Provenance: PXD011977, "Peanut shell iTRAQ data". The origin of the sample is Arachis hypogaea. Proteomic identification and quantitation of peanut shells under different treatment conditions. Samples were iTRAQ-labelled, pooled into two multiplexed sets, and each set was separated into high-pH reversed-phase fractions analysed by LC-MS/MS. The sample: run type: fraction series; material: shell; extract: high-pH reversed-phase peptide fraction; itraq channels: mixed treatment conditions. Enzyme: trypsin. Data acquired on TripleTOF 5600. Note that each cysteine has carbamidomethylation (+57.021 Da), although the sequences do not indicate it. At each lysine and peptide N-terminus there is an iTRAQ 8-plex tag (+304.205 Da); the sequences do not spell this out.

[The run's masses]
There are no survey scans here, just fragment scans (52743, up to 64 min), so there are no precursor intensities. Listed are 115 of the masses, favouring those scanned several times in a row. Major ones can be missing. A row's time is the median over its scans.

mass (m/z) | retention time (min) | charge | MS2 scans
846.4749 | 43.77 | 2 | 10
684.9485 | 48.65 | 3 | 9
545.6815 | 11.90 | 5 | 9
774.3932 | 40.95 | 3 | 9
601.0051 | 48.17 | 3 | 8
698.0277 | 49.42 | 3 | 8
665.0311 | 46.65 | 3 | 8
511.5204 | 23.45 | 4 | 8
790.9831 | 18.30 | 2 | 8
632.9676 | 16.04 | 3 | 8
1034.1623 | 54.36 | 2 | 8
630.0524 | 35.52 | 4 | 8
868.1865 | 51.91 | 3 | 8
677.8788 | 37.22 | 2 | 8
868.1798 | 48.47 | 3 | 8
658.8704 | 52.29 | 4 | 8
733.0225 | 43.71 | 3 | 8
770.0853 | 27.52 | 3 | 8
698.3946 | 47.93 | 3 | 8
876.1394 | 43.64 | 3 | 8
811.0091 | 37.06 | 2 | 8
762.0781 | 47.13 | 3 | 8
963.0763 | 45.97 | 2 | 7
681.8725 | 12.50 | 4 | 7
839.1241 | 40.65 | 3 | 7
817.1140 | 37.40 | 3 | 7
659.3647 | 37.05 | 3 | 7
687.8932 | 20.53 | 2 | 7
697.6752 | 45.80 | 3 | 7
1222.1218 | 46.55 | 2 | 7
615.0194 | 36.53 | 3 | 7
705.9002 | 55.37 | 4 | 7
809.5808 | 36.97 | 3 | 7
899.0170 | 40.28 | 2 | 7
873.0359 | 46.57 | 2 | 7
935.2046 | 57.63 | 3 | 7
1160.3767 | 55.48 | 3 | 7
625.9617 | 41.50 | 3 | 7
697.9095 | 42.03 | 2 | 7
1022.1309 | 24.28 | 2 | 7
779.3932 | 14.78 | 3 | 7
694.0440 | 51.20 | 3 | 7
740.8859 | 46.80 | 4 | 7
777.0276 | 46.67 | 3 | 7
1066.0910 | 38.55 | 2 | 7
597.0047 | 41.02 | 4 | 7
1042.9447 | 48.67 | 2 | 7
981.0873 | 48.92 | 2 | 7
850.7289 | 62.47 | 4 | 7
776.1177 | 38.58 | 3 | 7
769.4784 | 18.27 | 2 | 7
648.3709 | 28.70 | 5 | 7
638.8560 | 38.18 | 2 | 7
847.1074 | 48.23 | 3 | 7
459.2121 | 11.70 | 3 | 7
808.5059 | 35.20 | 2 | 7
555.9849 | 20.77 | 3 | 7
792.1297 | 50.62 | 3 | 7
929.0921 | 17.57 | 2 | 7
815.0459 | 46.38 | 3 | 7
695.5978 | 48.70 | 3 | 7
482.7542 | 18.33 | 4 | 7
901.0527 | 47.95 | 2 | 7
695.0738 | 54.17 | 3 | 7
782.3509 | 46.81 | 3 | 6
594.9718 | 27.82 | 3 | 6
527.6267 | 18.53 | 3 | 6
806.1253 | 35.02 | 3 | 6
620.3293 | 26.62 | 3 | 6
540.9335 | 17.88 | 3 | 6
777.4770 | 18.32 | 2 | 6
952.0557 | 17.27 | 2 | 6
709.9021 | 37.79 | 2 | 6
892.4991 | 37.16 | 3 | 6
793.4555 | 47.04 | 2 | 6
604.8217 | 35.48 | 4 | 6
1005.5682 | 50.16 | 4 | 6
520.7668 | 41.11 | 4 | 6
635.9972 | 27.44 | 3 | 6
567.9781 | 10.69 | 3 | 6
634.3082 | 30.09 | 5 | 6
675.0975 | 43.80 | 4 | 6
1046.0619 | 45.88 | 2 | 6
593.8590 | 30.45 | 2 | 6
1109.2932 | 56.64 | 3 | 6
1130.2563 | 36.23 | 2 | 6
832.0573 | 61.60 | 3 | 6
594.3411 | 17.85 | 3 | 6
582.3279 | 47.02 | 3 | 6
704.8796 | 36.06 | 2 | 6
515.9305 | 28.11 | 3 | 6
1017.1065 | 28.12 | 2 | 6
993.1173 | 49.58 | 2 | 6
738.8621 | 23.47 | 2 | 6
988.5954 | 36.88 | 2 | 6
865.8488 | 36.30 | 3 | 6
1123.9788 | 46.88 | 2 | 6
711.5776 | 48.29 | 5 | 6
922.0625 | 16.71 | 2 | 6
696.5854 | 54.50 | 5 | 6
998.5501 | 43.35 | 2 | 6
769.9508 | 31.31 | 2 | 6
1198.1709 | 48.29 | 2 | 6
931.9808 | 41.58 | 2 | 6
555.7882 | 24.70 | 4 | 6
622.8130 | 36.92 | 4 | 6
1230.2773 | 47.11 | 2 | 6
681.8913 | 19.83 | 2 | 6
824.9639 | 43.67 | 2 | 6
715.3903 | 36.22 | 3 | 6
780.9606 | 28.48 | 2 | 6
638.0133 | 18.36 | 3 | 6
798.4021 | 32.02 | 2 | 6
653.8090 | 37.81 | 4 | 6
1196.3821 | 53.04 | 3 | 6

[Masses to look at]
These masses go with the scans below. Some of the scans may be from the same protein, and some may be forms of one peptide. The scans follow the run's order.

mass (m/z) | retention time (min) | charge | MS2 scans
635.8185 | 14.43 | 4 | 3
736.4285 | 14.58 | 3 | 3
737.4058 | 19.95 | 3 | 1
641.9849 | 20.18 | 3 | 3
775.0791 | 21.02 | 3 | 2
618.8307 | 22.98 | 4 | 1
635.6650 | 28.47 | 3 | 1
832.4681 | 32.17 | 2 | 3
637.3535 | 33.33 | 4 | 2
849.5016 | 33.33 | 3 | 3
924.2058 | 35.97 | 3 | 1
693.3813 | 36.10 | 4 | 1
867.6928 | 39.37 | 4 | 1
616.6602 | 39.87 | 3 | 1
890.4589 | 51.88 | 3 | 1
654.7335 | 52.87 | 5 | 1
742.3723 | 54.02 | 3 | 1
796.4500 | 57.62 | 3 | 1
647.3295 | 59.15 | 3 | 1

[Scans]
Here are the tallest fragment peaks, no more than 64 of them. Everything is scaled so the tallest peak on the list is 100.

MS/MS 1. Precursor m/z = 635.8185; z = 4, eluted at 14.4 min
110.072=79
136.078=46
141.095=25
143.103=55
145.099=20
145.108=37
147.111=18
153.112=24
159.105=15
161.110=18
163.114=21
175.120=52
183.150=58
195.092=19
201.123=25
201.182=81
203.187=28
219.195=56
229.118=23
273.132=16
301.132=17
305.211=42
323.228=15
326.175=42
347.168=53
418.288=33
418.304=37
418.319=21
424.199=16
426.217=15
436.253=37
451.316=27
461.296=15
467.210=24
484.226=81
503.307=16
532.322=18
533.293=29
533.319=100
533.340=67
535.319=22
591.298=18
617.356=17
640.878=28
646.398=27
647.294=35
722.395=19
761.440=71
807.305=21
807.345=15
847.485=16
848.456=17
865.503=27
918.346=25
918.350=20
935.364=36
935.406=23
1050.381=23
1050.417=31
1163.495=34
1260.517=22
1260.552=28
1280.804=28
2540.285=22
Assignments:
b2	533.319
y4	484.226
immonium H	110.072
b4	761.440
y3	347.168
y1	175.120
immonium Y	136.078
cleaved tag	305.211
b1	418.304
y7	935.364
y5	647.294
y9	1163.495
y8	1050.417
b6 2+	640.878
y10	1260.552
b3	646.398
y6	807.305
y7-NH3	918.350
b5	848.456
Top hit: LDLDSKPIDQCYHGDR (confidence 99%)
Source protein: Gamma-interferon-inducible lysosomal thiol reductase (Ahy_B01g051722, A0A445AMN7)

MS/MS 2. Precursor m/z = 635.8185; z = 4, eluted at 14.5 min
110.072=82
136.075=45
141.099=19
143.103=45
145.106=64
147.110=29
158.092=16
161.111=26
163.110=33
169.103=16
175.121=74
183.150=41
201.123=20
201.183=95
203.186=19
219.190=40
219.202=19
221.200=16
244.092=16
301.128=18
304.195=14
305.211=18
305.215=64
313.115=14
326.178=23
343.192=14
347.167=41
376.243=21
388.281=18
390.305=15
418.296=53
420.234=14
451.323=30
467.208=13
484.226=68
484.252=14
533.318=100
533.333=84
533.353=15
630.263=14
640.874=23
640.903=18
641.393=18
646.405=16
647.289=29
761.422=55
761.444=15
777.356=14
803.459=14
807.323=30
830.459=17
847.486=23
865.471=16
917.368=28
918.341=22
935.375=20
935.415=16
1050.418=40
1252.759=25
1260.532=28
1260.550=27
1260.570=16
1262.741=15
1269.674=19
Same precursor as scan 1 and at about the same time. Shared peaks include scan 1's y1, y3, y4, y5, y6, y7, y8 and y10.
Assignments:
b2	533.318
immonium H	110.072
y1	175.121
y4	484.226
b1	418.296
immonium Y	136.075
y3	347.167
y8	1050.418
y6	807.323
y5	647.289
y7-H2O	917.368
y10	1260.550
y7-NH3	918.341
y7	935.375
internal YH	301.128
cleaved tag	305.211
b5-H2O	830.459
y1-NH3	158.092
internal DQ	244.092
b3	646.405
a1	390.305
b4	761.444
b6-H2O	1262.741
b9 2+	803.459
y5-NH3	630.263
y4-NH3	467.208
Top hit: LDLDSKPIDQCYHGDR (confidence 99%)
Source protein: Gamma-interferon-inducible lysosomal thiol reductase (Ahy_B01g051722, A0A445AMN7)

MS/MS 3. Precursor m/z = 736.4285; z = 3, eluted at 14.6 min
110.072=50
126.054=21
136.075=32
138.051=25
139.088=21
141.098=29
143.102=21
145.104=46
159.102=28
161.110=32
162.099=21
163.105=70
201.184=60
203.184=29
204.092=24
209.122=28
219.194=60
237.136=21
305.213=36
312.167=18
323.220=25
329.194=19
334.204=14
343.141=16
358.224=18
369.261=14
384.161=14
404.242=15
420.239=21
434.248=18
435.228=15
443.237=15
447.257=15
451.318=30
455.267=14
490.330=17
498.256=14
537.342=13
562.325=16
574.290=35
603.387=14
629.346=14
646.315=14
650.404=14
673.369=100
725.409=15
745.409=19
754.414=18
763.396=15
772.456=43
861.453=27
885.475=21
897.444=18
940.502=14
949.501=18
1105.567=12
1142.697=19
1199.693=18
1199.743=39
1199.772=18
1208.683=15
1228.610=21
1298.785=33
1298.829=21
Assignments:
y7	673.369
immonium H	110.072
b5	1199.743
cleaved tag	305.213
y6	574.290
b6	1298.785
immonium Y	136.075
b4	1142.697
y3	329.194
y3-NH3	312.167
y8-H2O	754.414
b3 2+	490.330
b1 2+	369.261
Top hit: KLEYGVHVVSGTPGR (confidence 99%)
Source protein: RNA helicase (Ahy_B04g070458, A0A444ZH12)

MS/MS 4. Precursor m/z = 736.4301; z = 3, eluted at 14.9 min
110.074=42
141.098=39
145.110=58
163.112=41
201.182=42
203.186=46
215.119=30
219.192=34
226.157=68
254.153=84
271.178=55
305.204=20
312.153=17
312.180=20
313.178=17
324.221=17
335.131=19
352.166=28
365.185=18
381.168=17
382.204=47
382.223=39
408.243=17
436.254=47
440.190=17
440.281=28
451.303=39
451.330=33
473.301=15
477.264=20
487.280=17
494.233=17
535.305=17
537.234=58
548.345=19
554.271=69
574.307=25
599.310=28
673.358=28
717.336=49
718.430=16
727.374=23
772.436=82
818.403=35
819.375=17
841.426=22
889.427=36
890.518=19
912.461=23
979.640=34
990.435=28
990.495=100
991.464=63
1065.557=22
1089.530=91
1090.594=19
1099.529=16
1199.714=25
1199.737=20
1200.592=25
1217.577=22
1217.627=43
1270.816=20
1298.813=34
Assignments:
y8	772.436
immonium H	110.074
b3	979.640
b6	1298.813
y7	673.358
b5	1199.714
y14-NH3 2+	727.374
b7 2+	718.430
Top hit: KLEYGVHVVSGTPGR (confidence 90%)
Source protein: RNA helicase (Ahy_B04g070458, A0A444ZH12)

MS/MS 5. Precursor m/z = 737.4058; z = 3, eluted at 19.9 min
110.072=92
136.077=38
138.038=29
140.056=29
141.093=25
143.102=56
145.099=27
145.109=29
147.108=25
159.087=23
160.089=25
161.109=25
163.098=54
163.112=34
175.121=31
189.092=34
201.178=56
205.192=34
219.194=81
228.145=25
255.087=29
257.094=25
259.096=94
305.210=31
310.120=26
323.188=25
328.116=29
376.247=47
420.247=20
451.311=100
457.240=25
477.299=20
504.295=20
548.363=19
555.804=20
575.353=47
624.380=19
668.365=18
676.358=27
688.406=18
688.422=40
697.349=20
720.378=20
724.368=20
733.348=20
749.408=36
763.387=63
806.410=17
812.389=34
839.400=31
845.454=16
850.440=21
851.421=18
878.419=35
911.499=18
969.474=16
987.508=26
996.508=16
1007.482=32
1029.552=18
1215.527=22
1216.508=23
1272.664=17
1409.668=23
Assignments:
immonium H	110.072
b3	575.353
b1	376.247
b4	688.422
y7	749.408
y1	175.121
cleaved tag	305.210
y9	987.508
y13	1409.668
y8	850.440
b8 2+	555.804
b2	504.295
y9-H2O	969.474
y16-NH3 2+	845.454
Top hit: AQALIHGDLHTGSVMVTR (confidence 99%)
Source protein: S-methyl-5-thioribose kinase (Ahy_B09g099973, A0A444XWE9)

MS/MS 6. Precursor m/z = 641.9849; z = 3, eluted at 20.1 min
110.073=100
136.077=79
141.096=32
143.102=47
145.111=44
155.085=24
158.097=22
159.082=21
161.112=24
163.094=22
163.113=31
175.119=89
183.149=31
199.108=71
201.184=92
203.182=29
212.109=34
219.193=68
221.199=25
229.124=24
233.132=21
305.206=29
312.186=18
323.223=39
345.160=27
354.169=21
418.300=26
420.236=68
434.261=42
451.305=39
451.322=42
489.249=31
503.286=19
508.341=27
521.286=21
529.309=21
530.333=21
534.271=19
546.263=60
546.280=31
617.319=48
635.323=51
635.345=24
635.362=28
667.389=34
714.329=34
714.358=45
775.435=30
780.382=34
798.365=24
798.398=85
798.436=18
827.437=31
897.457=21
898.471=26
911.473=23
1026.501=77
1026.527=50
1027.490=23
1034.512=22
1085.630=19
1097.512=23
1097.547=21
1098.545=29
Assignments:
y1	175.119
b5	798.398
immonium Y	136.077
b7	1026.501
b1	420.236
y6	546.263
b4	635.323
b4-H2O	617.319
y8	714.358
b5-H2O	780.382
y9	827.437
y5	489.249
y10	898.471
b6	911.473
b8	1097.547
Top hit: DGGTYIDAIAPGGAADR (confidence 99%)
Source protein: PDZ domain-containing protein (Ahy_B03g063395, A0A444ZX67)

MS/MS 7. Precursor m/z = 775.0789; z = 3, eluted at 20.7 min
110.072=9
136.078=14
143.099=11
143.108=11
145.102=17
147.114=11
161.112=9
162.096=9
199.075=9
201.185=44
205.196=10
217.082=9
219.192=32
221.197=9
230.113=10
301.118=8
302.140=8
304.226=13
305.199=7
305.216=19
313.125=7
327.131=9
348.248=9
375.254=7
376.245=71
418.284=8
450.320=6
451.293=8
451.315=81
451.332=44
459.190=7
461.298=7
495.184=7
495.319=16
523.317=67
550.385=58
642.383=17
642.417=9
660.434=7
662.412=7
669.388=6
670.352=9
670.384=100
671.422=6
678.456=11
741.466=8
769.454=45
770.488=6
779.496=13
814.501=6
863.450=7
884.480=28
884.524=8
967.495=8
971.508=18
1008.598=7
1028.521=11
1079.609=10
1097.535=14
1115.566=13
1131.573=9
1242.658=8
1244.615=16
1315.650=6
Assignments:
b3	670.384
y1	451.315
b1	376.245
b2	523.317
y2	550.385
b4	769.454
b5	884.480
b6	971.508
a3	642.383
a2	495.319
b9	1244.615
b8-H2O	1097.535
b8	1115.566
y4	779.496
y3	678.456
b7	1028.521
internal TQ	230.113
y7	1079.609
internal SE	217.082
a1	348.248
y3-H2O	660.434
b10	1315.650
Top hit: AFFVN(deam)SGSEANDTQVK (confidence 99%)
Source protein: Uncharacterized protein (Ahy_B03g067675, A0A445A7Q0)

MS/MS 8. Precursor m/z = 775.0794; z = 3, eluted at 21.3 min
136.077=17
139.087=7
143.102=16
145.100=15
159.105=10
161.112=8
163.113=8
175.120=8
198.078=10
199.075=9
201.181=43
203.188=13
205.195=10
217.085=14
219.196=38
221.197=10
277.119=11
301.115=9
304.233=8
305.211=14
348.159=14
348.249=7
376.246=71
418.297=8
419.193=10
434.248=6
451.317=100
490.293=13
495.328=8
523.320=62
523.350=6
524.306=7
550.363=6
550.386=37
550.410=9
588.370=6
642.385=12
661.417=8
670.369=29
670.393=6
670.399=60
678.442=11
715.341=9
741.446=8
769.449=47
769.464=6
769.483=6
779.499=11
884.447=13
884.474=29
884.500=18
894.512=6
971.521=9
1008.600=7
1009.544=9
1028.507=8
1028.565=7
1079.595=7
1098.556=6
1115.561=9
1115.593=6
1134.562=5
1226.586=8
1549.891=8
Same precursor as scan 7. The peaks in common include scan 7's b5, b6, b8, y1, y2, y3, y4 and y7.
Assignments:
y1	451.317
b1	376.246
b2	523.320
b4	769.449
y2	550.386
b5	884.474
cleaved tag	305.211
a3	642.385
y3	678.442
y4	779.499
internal AND	301.115
b8	1115.561
b6	971.521
b9-H2O	1226.586
a2	495.328
y3-NH3	661.417
y7	1079.595
a1	348.249
b3	670.393
y5	894.512
b8-NH3	1098.556
Top hit: AFFVN(deam)SGSEANDTQVK (confidence 99%)
Source protein: Uncharacterized protein (Ahy_B03g067675, A0A445A7Q0)

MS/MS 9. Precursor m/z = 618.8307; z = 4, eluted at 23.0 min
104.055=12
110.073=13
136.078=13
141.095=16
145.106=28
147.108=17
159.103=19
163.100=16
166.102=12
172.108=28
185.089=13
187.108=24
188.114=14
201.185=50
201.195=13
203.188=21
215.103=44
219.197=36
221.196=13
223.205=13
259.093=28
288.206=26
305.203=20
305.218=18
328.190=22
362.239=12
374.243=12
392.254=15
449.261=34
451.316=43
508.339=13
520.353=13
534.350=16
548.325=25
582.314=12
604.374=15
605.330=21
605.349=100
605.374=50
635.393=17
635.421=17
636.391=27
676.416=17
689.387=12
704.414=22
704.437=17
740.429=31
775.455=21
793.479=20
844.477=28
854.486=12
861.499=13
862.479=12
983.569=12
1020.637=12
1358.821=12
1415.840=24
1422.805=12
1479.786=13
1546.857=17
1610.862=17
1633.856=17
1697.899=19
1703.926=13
Assignments:
b4	605.349
y1	451.316
b2	449.261
y10 2+	740.429
b7-H2O	844.477
b3	548.325
b5	704.414
b6	775.455
y4-NH3	793.479
y12	1697.899
y11-CH4SO	1546.857
y11	1610.862
y2-CH4SO	534.350
b7	862.479
immonium M	104.055
y9	1422.805
Top hit: SGVGVASMGVMRPELVM(ox)K (confidence 70%) or SGVGVASMGVM(ox)RPELVMK (confidence 20%) or SGVGVASM(ox)GVMRPELVMK (confidence 5%)
The doubt is over which residue is modified.
Source protein: V-type proton ATPase proteolipid subunit (Ahy_A07g035609, A0A444Z9B4)

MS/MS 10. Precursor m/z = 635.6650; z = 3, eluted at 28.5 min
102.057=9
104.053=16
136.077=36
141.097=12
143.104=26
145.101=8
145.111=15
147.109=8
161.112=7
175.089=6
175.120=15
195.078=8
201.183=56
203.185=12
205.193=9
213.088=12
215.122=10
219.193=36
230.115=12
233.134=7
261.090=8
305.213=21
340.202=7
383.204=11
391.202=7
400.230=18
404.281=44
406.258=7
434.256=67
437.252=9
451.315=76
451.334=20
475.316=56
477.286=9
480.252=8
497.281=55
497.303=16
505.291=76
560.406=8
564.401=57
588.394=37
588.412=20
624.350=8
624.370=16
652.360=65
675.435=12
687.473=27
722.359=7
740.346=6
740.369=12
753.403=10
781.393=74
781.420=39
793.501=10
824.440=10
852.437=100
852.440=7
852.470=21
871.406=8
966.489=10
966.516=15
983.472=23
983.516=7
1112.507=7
Assignments:
y1	451.315
b2	505.291
b4	781.393
b1	434.256
b3	652.360
y2	564.401
b6	983.472
cleaved tag	305.213
immonium M	104.053
a3	624.370
y3-NH3	675.435
a4	753.403
a5	824.440
y4	793.501
a2	477.286
b7	1112.507
b5	852.440
a1	406.258
Top hit: EAFEAMETQLK (confidence 99%)
Source protein: ATP synthase 24 kDa subunit, mitochondrial (Ahy_B03g063526, A0A444ZXJ8)
Probably co-isolated: VALVYGQMNEPPGAR (3+), giving y1 175.120, y4 400.230, b2 475.316, y5 497.281, y7 740.369, y8 871.406

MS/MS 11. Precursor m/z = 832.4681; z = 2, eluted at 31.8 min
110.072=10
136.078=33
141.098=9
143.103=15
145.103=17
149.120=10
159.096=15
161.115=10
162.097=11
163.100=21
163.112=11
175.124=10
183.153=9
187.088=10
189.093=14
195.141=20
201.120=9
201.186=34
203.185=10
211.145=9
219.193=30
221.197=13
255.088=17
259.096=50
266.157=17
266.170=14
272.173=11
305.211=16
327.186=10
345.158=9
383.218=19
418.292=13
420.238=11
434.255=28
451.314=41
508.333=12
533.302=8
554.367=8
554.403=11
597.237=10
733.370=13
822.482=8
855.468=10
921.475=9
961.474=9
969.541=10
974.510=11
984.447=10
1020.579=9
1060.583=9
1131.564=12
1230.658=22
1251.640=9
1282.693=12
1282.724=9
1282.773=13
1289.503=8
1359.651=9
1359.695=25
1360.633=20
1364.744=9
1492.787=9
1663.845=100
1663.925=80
Assignments:
b1	434.255
y11	1230.658
cleaved tag	305.211
y6	733.370
y10	1131.564
y8	961.474
b7	1060.583
Top hit: EVGLLDEAVMQR (confidence 90%)
Source protein: Nuclear matrix constituent protein 1-like protein (Ahy_B05g076570, A0A444Z3J9)

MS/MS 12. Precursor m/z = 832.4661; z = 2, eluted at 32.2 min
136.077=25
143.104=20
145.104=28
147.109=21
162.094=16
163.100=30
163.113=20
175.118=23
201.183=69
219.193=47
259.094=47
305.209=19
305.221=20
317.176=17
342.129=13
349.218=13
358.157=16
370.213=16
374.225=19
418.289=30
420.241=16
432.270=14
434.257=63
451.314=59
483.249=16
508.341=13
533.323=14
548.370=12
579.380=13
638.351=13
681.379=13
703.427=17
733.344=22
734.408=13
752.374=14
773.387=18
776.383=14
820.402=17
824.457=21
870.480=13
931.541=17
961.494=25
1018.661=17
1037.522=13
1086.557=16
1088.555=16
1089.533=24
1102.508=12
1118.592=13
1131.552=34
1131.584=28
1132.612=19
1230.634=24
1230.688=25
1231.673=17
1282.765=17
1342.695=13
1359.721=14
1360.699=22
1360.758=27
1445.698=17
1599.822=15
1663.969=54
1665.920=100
Same precursor as scan 11 and at about the same time. The peaks in common include that scan's b1, y8, y10 and y11.
Assignments:
b1	434.257
y10	1131.584
y8	961.494
b9	1230.688
y11	1230.634
y1	175.118
b6	931.541
b4	703.427
b2	533.323
Top hit: EVGLLDEAVMQR (confidence 99%)
Source protein: Nuclear matrix constituent protein 1-like protein (Ahy_B05g076570, A0A444Z3J9)

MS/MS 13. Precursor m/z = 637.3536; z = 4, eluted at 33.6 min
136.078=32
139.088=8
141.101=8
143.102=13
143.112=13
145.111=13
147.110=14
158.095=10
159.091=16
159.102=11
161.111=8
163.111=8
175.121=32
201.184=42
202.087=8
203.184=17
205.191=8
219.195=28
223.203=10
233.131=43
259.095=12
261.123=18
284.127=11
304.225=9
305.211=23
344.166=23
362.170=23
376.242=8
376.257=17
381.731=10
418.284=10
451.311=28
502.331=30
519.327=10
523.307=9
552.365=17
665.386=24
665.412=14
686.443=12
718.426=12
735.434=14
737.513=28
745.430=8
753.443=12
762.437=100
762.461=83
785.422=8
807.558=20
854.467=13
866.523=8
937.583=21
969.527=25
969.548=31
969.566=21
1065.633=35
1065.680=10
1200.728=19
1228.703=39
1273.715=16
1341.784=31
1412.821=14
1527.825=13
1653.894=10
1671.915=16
Assignments:
y6	762.461
b5	1228.703
b4	1065.633
y1	175.121
immonium Y	136.078
b6	1341.784
y4	502.331
b1	737.513
y5	665.386
internal PYT	362.170
cleaved tag	305.211
b3	937.583
precursor 2+	1273.715
b10	1671.915
b7	1412.821
b8	1527.825
y1-NH3	158.095
y6 2+	381.731
b10-H2O	1653.894
y6-NH3	745.430
Top hit: KAEQYLADSGIPYTIIR (confidence 99%)
Source protein: NAD(P)-binding domain-containing protein (Ahy_A04g019770, A0A445DGI7)

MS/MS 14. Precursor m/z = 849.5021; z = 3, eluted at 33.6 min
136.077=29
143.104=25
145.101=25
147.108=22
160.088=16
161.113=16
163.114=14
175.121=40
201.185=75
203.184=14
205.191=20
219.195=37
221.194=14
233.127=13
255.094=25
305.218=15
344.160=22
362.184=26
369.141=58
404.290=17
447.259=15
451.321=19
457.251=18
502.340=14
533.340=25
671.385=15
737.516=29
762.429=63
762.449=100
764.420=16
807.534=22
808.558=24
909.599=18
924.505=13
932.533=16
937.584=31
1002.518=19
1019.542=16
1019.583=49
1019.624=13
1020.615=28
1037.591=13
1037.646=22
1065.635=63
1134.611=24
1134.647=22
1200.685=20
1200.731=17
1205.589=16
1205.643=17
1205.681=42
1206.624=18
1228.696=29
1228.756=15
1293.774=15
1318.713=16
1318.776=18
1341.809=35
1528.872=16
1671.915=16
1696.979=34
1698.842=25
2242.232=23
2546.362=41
The same neutral mass as scan 13, at another charge and at about the same time. Shared peaks include scan 13's b3, b4, b5, b6, b10, y1, y4 and y6.
Assignments:
y6	762.449
b4	1065.635
y9	1019.583
y1	175.121
b6	1341.809
b3	937.584
b5	1228.696
immonium Y	136.077
b1	737.516
b4 2+	533.340
b2	808.558
y10	1134.611
b15-NH3	2242.232
a3	909.599
y11	1205.643
b12-H2O 2+	932.533
y12	1318.713
b10	1671.915
y4	502.340
Top hit: KAEQYLADSGIPYTIIR (confidence 99%)
Source protein: NAD(P)-binding domain-containing protein (Ahy_A04g019770, A0A445DGI7)

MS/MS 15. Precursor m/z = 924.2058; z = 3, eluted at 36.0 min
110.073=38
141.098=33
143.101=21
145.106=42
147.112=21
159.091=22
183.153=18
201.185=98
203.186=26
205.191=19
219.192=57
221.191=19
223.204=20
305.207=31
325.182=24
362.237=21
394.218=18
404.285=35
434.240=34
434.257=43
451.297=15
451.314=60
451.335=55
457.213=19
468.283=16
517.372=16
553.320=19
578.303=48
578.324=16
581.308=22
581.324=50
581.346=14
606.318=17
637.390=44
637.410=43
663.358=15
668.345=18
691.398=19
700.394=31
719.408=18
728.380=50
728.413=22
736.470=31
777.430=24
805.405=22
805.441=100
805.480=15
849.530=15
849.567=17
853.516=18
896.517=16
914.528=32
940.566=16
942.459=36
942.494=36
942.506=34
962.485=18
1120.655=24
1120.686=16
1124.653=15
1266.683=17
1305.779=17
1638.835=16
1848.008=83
Assignments:
b5	805.441
y1	451.314
b3	578.303
y2	637.390
immonium H	110.073
b6	942.494
y3	736.470
immonium W	159.091
b1	362.237
b4	691.398
b10-H2O 2+	668.345
y4	849.567
b9	1266.683
Top hit: GTDLNHPLNSLGNGNILVWK (confidence 90%)
Source protein: NAD(P)-binding domain-containing protein (Ahy_A04g019770, A0A445DGI7)

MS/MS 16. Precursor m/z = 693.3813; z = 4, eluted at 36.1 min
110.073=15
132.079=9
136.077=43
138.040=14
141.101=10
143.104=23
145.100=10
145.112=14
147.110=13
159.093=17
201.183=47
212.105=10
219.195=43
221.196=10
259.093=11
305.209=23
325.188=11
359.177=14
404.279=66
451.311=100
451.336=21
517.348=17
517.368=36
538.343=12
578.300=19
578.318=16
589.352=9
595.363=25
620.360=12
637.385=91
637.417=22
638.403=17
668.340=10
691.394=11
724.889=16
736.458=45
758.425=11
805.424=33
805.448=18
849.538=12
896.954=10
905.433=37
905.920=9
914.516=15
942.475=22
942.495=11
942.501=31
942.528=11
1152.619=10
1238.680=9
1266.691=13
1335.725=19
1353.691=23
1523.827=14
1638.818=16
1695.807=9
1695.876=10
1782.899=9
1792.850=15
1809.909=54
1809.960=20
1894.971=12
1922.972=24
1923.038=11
Same neutral mass as scan 15, in a different charge state and at about the same time. Recurring here: that scan's b3, b4, b5, b6, b9, y1, y2 and y3.
Assignments:
y1	451.311
y2	637.385
y3	736.458
b5	805.424
cleaved tag	305.209
b10	1353.691
b3	578.300
immonium W	159.093
b11-H2O 2+	724.889
immonium H	110.073
b12	1523.827
b9	1266.691
y4	849.538
y2-NH3	620.360
b6	942.495
b4	691.394
b10-H2O 2+	668.340
b8	1152.619
Top hit: GTDLNHPLNSLGNGNILVWK (confidence 99%)
Source protein: NAD(P)-binding domain-containing protein (Ahy_A04g019770, A0A445DGI7)

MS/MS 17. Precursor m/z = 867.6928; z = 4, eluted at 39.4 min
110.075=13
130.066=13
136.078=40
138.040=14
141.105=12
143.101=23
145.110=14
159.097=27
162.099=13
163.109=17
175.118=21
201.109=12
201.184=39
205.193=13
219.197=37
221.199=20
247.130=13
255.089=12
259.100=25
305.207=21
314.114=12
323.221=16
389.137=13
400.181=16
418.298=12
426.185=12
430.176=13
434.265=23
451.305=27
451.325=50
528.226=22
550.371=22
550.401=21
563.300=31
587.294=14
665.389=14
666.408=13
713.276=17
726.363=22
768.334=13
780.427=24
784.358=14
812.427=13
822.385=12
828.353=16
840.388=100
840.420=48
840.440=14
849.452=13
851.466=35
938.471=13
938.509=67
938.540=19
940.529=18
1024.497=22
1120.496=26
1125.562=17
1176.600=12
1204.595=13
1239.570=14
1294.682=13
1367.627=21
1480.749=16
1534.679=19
Assignments:
b4	840.388
y6	938.509
y1	451.325
immonium Y	136.078
y5	851.466
b2	563.300
y4	780.427
b3	726.363
b6	1024.497
b9	1367.627
y10	1480.749
internal NPST	400.181
b8	1239.570
y9	1294.682
b4-H2O	822.385
Top hit: EEYNPSTNQSDVVGYWENISADDVK (confidence 99%)
Source protein: Paladin (Ahy_B06g080845, A0A444YJC2)

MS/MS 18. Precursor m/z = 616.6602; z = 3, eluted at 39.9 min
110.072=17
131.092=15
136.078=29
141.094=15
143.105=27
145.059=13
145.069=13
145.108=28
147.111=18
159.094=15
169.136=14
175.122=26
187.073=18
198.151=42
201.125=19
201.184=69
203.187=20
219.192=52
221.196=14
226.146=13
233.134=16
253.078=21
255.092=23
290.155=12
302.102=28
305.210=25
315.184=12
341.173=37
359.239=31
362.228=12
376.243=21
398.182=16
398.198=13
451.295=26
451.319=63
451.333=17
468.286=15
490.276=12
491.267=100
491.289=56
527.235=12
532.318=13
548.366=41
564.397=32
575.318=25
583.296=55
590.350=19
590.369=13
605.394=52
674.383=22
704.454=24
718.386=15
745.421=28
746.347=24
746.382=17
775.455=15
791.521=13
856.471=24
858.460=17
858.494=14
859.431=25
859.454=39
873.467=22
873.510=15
Assignments:
b2	491.267
b6-NH3	859.454
y3	359.239
y7	745.421
y1	175.122
cleaved tag	305.210
y5	575.318
y6	674.383
y8	873.467
b1	376.243
b3	590.350
b6-H2O	858.460
Top hit: ADVQGTVQAVTDALR (confidence 99%)
Source protein: Translation initiation factor IF-2, mitochondrial (Ahy_B10g101780, A0A444X0H2)

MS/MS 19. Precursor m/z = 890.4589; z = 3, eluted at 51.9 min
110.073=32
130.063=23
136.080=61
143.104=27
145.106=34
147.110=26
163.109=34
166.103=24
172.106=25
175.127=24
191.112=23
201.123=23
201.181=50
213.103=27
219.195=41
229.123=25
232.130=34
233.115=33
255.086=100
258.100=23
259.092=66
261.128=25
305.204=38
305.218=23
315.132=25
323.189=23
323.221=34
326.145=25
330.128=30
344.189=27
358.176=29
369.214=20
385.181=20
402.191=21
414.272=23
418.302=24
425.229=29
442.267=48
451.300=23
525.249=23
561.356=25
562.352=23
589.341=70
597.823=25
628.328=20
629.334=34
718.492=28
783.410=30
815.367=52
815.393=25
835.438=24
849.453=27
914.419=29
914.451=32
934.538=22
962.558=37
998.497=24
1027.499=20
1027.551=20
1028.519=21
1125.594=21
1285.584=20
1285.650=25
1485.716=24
Assignments:
b2	589.341
y6	815.367
b1	442.267
b5	962.558
immonium H	110.073
y7	914.451
b4 2+	425.229
b4	849.453
b7	1285.650
a2	561.356
a1	414.272
a5	934.538
b6	1125.594
y10	1285.584
Top hit: HFPYIYCVEELVYQGEYR (confidence 99%)
Source protein: Gamma-interferon-inducible lysosomal thiol reductase (Ahy_B01g051722, A0A445AMN7)

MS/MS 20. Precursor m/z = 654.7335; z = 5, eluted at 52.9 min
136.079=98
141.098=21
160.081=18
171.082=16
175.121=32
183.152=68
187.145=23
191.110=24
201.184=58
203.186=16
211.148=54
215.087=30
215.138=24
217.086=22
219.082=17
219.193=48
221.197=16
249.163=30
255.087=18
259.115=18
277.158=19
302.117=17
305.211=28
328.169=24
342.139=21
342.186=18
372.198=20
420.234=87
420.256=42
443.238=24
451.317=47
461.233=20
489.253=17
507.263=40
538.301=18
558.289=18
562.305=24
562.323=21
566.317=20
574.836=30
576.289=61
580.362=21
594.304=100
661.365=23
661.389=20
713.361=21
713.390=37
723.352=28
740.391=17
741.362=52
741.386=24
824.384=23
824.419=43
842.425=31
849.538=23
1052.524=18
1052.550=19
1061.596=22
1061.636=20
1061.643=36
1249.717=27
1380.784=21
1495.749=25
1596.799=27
Assignments:
b3	594.304
b1	420.234
b3-H2O	576.289
b4	741.362
b5-H2O	824.419
b2	507.263
y1	175.121
b5	842.425
y7 2+	574.836
cleaved tag	305.211
b4-H2O	723.352
y8	1249.717
y11	1596.799
y10	1495.749
y4	849.538
a3	566.317
y6	1061.636
b7	1052.550
b2-H2O	489.253
Top hit: DSSFTPLMTLYLTDMTSPDEIKR (confidence 99%)
Source protein: Dihydroorotase, mitochondrial (Ahy_A02g008320, A0A445EE54)

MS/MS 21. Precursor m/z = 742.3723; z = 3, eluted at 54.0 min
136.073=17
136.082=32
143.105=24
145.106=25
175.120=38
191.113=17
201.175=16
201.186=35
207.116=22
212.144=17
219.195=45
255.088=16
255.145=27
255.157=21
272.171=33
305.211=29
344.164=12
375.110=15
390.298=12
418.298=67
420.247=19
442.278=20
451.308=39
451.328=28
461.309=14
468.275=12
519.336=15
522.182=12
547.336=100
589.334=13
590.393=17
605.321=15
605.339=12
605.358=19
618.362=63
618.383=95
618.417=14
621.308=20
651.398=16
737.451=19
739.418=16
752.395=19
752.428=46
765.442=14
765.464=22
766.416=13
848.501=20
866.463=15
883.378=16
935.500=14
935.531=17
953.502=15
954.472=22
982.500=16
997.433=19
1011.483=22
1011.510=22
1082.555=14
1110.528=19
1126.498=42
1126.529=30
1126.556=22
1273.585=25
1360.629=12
Assignments:
b2	547.336
b3	618.383
b1	418.298
y1	175.120
y2	272.171
cleaved tag	305.211
y2-NH3	255.145
y8	954.472
y9	1011.483
y4	442.278
y6	752.395
a4	737.451
immonium Y	136.073
a3	590.393
a2	519.336
b6-H2O	935.500
b4	765.442
y5	605.339
a1	390.298
Top hit: LEAFTSFNGSDFYGLPR (confidence 99%)
Source protein: Dihydroorotase, mitochondrial (Ahy_A02g008320, A0A445EE54)

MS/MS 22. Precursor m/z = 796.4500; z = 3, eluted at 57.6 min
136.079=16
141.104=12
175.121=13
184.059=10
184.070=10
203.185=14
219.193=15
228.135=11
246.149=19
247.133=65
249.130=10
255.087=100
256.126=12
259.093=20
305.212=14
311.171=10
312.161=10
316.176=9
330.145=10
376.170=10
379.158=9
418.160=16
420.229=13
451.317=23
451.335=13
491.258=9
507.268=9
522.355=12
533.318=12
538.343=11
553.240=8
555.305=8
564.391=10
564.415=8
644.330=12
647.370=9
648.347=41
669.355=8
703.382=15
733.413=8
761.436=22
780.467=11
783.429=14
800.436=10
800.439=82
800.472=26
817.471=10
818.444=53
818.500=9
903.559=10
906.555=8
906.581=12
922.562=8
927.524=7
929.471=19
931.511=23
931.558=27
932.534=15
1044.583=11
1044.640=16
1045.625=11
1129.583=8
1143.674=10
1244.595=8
Assignments:
y7	800.439
b5	818.444
b3	648.347
b6	931.558
b4	761.436
y8	929.471
b7	1044.640
y6	703.382
y7-NH3	783.429
cleaved tag	305.212
y1	175.121
b1	420.229
b2	533.318
internal PVN	311.171
b8	1143.674
y4	507.268
y10	1129.583
Top hit: DLDLGILVDSLEPPVNFAR (confidence 99%)
Source protein: mitogen-activated protein kinase kinase (Ahy_A03g013743, A0A445DW40)

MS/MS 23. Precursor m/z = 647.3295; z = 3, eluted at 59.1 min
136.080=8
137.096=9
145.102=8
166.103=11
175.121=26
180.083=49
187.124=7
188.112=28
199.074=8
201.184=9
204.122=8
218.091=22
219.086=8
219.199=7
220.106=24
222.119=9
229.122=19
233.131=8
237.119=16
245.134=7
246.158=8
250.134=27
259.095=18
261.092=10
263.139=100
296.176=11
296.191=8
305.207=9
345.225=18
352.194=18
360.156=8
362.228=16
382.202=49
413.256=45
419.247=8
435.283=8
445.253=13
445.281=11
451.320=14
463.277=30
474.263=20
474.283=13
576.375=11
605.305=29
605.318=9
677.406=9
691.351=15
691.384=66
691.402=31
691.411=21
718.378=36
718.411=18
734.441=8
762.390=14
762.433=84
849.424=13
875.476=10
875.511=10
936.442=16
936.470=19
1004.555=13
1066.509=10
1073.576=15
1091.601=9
Assignments:
b5	762.433
b4	691.384
y6	718.378
b2	463.277
y5	605.305
y1	175.121
y4	474.263
y4-NH3 2+	229.122
y8	936.470
y3	345.225
b1	362.228
b8-H2O	1073.576
b7	1004.555
y7	849.424
b3	576.375
b6	875.511
b8	1091.601
y2	246.158
a2	435.283
internal MEV	360.156
Top hit: GTIDALESMLMEVAR (confidence 99%)
Source protein: Zinc protease PQQL-like (Ahy_B03g064719, A0A445A054)

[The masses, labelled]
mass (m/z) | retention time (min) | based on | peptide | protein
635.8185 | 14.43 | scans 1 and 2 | LDLDSKPIDQCYHGDR | Gamma-interferon-inducible lysosomal thiol reductase (A0A445AMN7)
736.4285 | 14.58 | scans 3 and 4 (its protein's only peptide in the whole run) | KLEYGVHVVSGTPGR | RNA helicase (A0A444ZH12) (rests on one peptide)
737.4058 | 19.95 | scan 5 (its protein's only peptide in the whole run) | AQALIHGDLHTGSVMVTR | S-methyl-5-thioribose kinase (A0A444XWE9) (rests on one peptide)
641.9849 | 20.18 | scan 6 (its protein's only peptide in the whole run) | DGGTYIDAIAPGGAADR | PDZ domain-containing protein (A0A444ZX67) (rests on one peptide)
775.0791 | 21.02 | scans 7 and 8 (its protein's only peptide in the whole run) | AFFVN(deam)SGSEANDTQVK | Uncharacterized protein (A0A445A7Q0) (rests on one peptide)
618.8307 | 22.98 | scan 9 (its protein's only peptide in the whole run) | SGVGVASMGVMRPELVM(ox)K (site uncertain) | V-type proton ATPase proteolipid subunit (A0A444Z9B4) (rests on one peptide)
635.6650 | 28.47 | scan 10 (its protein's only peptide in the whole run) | EAFEAMETQLK | ATP synthase 24 kDa subunit, mitochondrial (A0A444ZXJ8) (rests on one peptide)
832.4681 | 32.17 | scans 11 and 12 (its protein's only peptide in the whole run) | EVGLLDEAVMQR | Nuclear matrix constituent protein 1-like protein (A0A444Z3J9) (rests on one peptide)
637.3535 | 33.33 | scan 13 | KAEQYLADSGIPYTIIR | NAD(P)-binding domain-containing protein (A0A445DGI7)
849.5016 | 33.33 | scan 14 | KAEQYLADSGIPYTIIR | NAD(P)-binding domain-containing protein (A0A445DGI7)
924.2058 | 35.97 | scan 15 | GTDLNHPLNSLGNGNILVWK | NAD(P)-binding domain-containing protein (A0A445DGI7)
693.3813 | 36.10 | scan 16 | GTDLNHPLNSLGNGNILVWK | NAD(P)-binding domain-containing protein (A0A445DGI7)
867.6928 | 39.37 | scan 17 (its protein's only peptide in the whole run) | EEYNPSTNQSDVVGYWENISADDVK | Paladin (A0A444YJC2) (rests on one peptide)
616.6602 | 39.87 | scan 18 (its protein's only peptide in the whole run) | ADVQGTVQAVTDALR | Translation initiation factor IF-2, mitochondrial (A0A444X0H2) (rests on one peptide)
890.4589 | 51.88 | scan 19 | HFPYIYCVEELVYQGEYR | Gamma-interferon-inducible lysosomal thiol reductase (A0A445AMN7)
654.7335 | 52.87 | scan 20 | DSSFTPLMTLYLTDMTSPDEIKR | Dihydroorotase, mitochondrial (A0A445EE54)
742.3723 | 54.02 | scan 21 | LEAFTSFNGSDFYGLPR | Dihydroorotase, mitochondrial (A0A445EE54)
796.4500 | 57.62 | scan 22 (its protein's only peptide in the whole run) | DLDLGILVDSLEPPVNFAR | mitogen-activated protein kinase kinase (A0A445DW40) (rests on one peptide)
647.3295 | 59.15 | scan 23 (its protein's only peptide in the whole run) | GTIDALESMLMEVAR | Zinc protease PQQL-like (A0A445A054) (rests on one peptide)

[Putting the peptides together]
- Scans 1, 2 and 19: 2 peptides of Gamma-interferon-inducible lysosomal thiol reductase (Ahy_B01g051722, A0A445AMN7). These scans cover residues 109-126 and 135-150 of its 238 residues.
- Scans 13, 14, 15 and 16: 2 peptides of NAD(P)-binding domain-containing protein (Ahy_A04g019770, A0A445DGI7). These scans cover residues 200-219 and 221-237 of its 826 residues.
- Scans 20 and 21: 2 peptides of Dihydroorotase, mitochondrial (Ahy_A02g008320, A0A445EE54). These scans cover residues 120-142 and 344-360 of its 401 residues.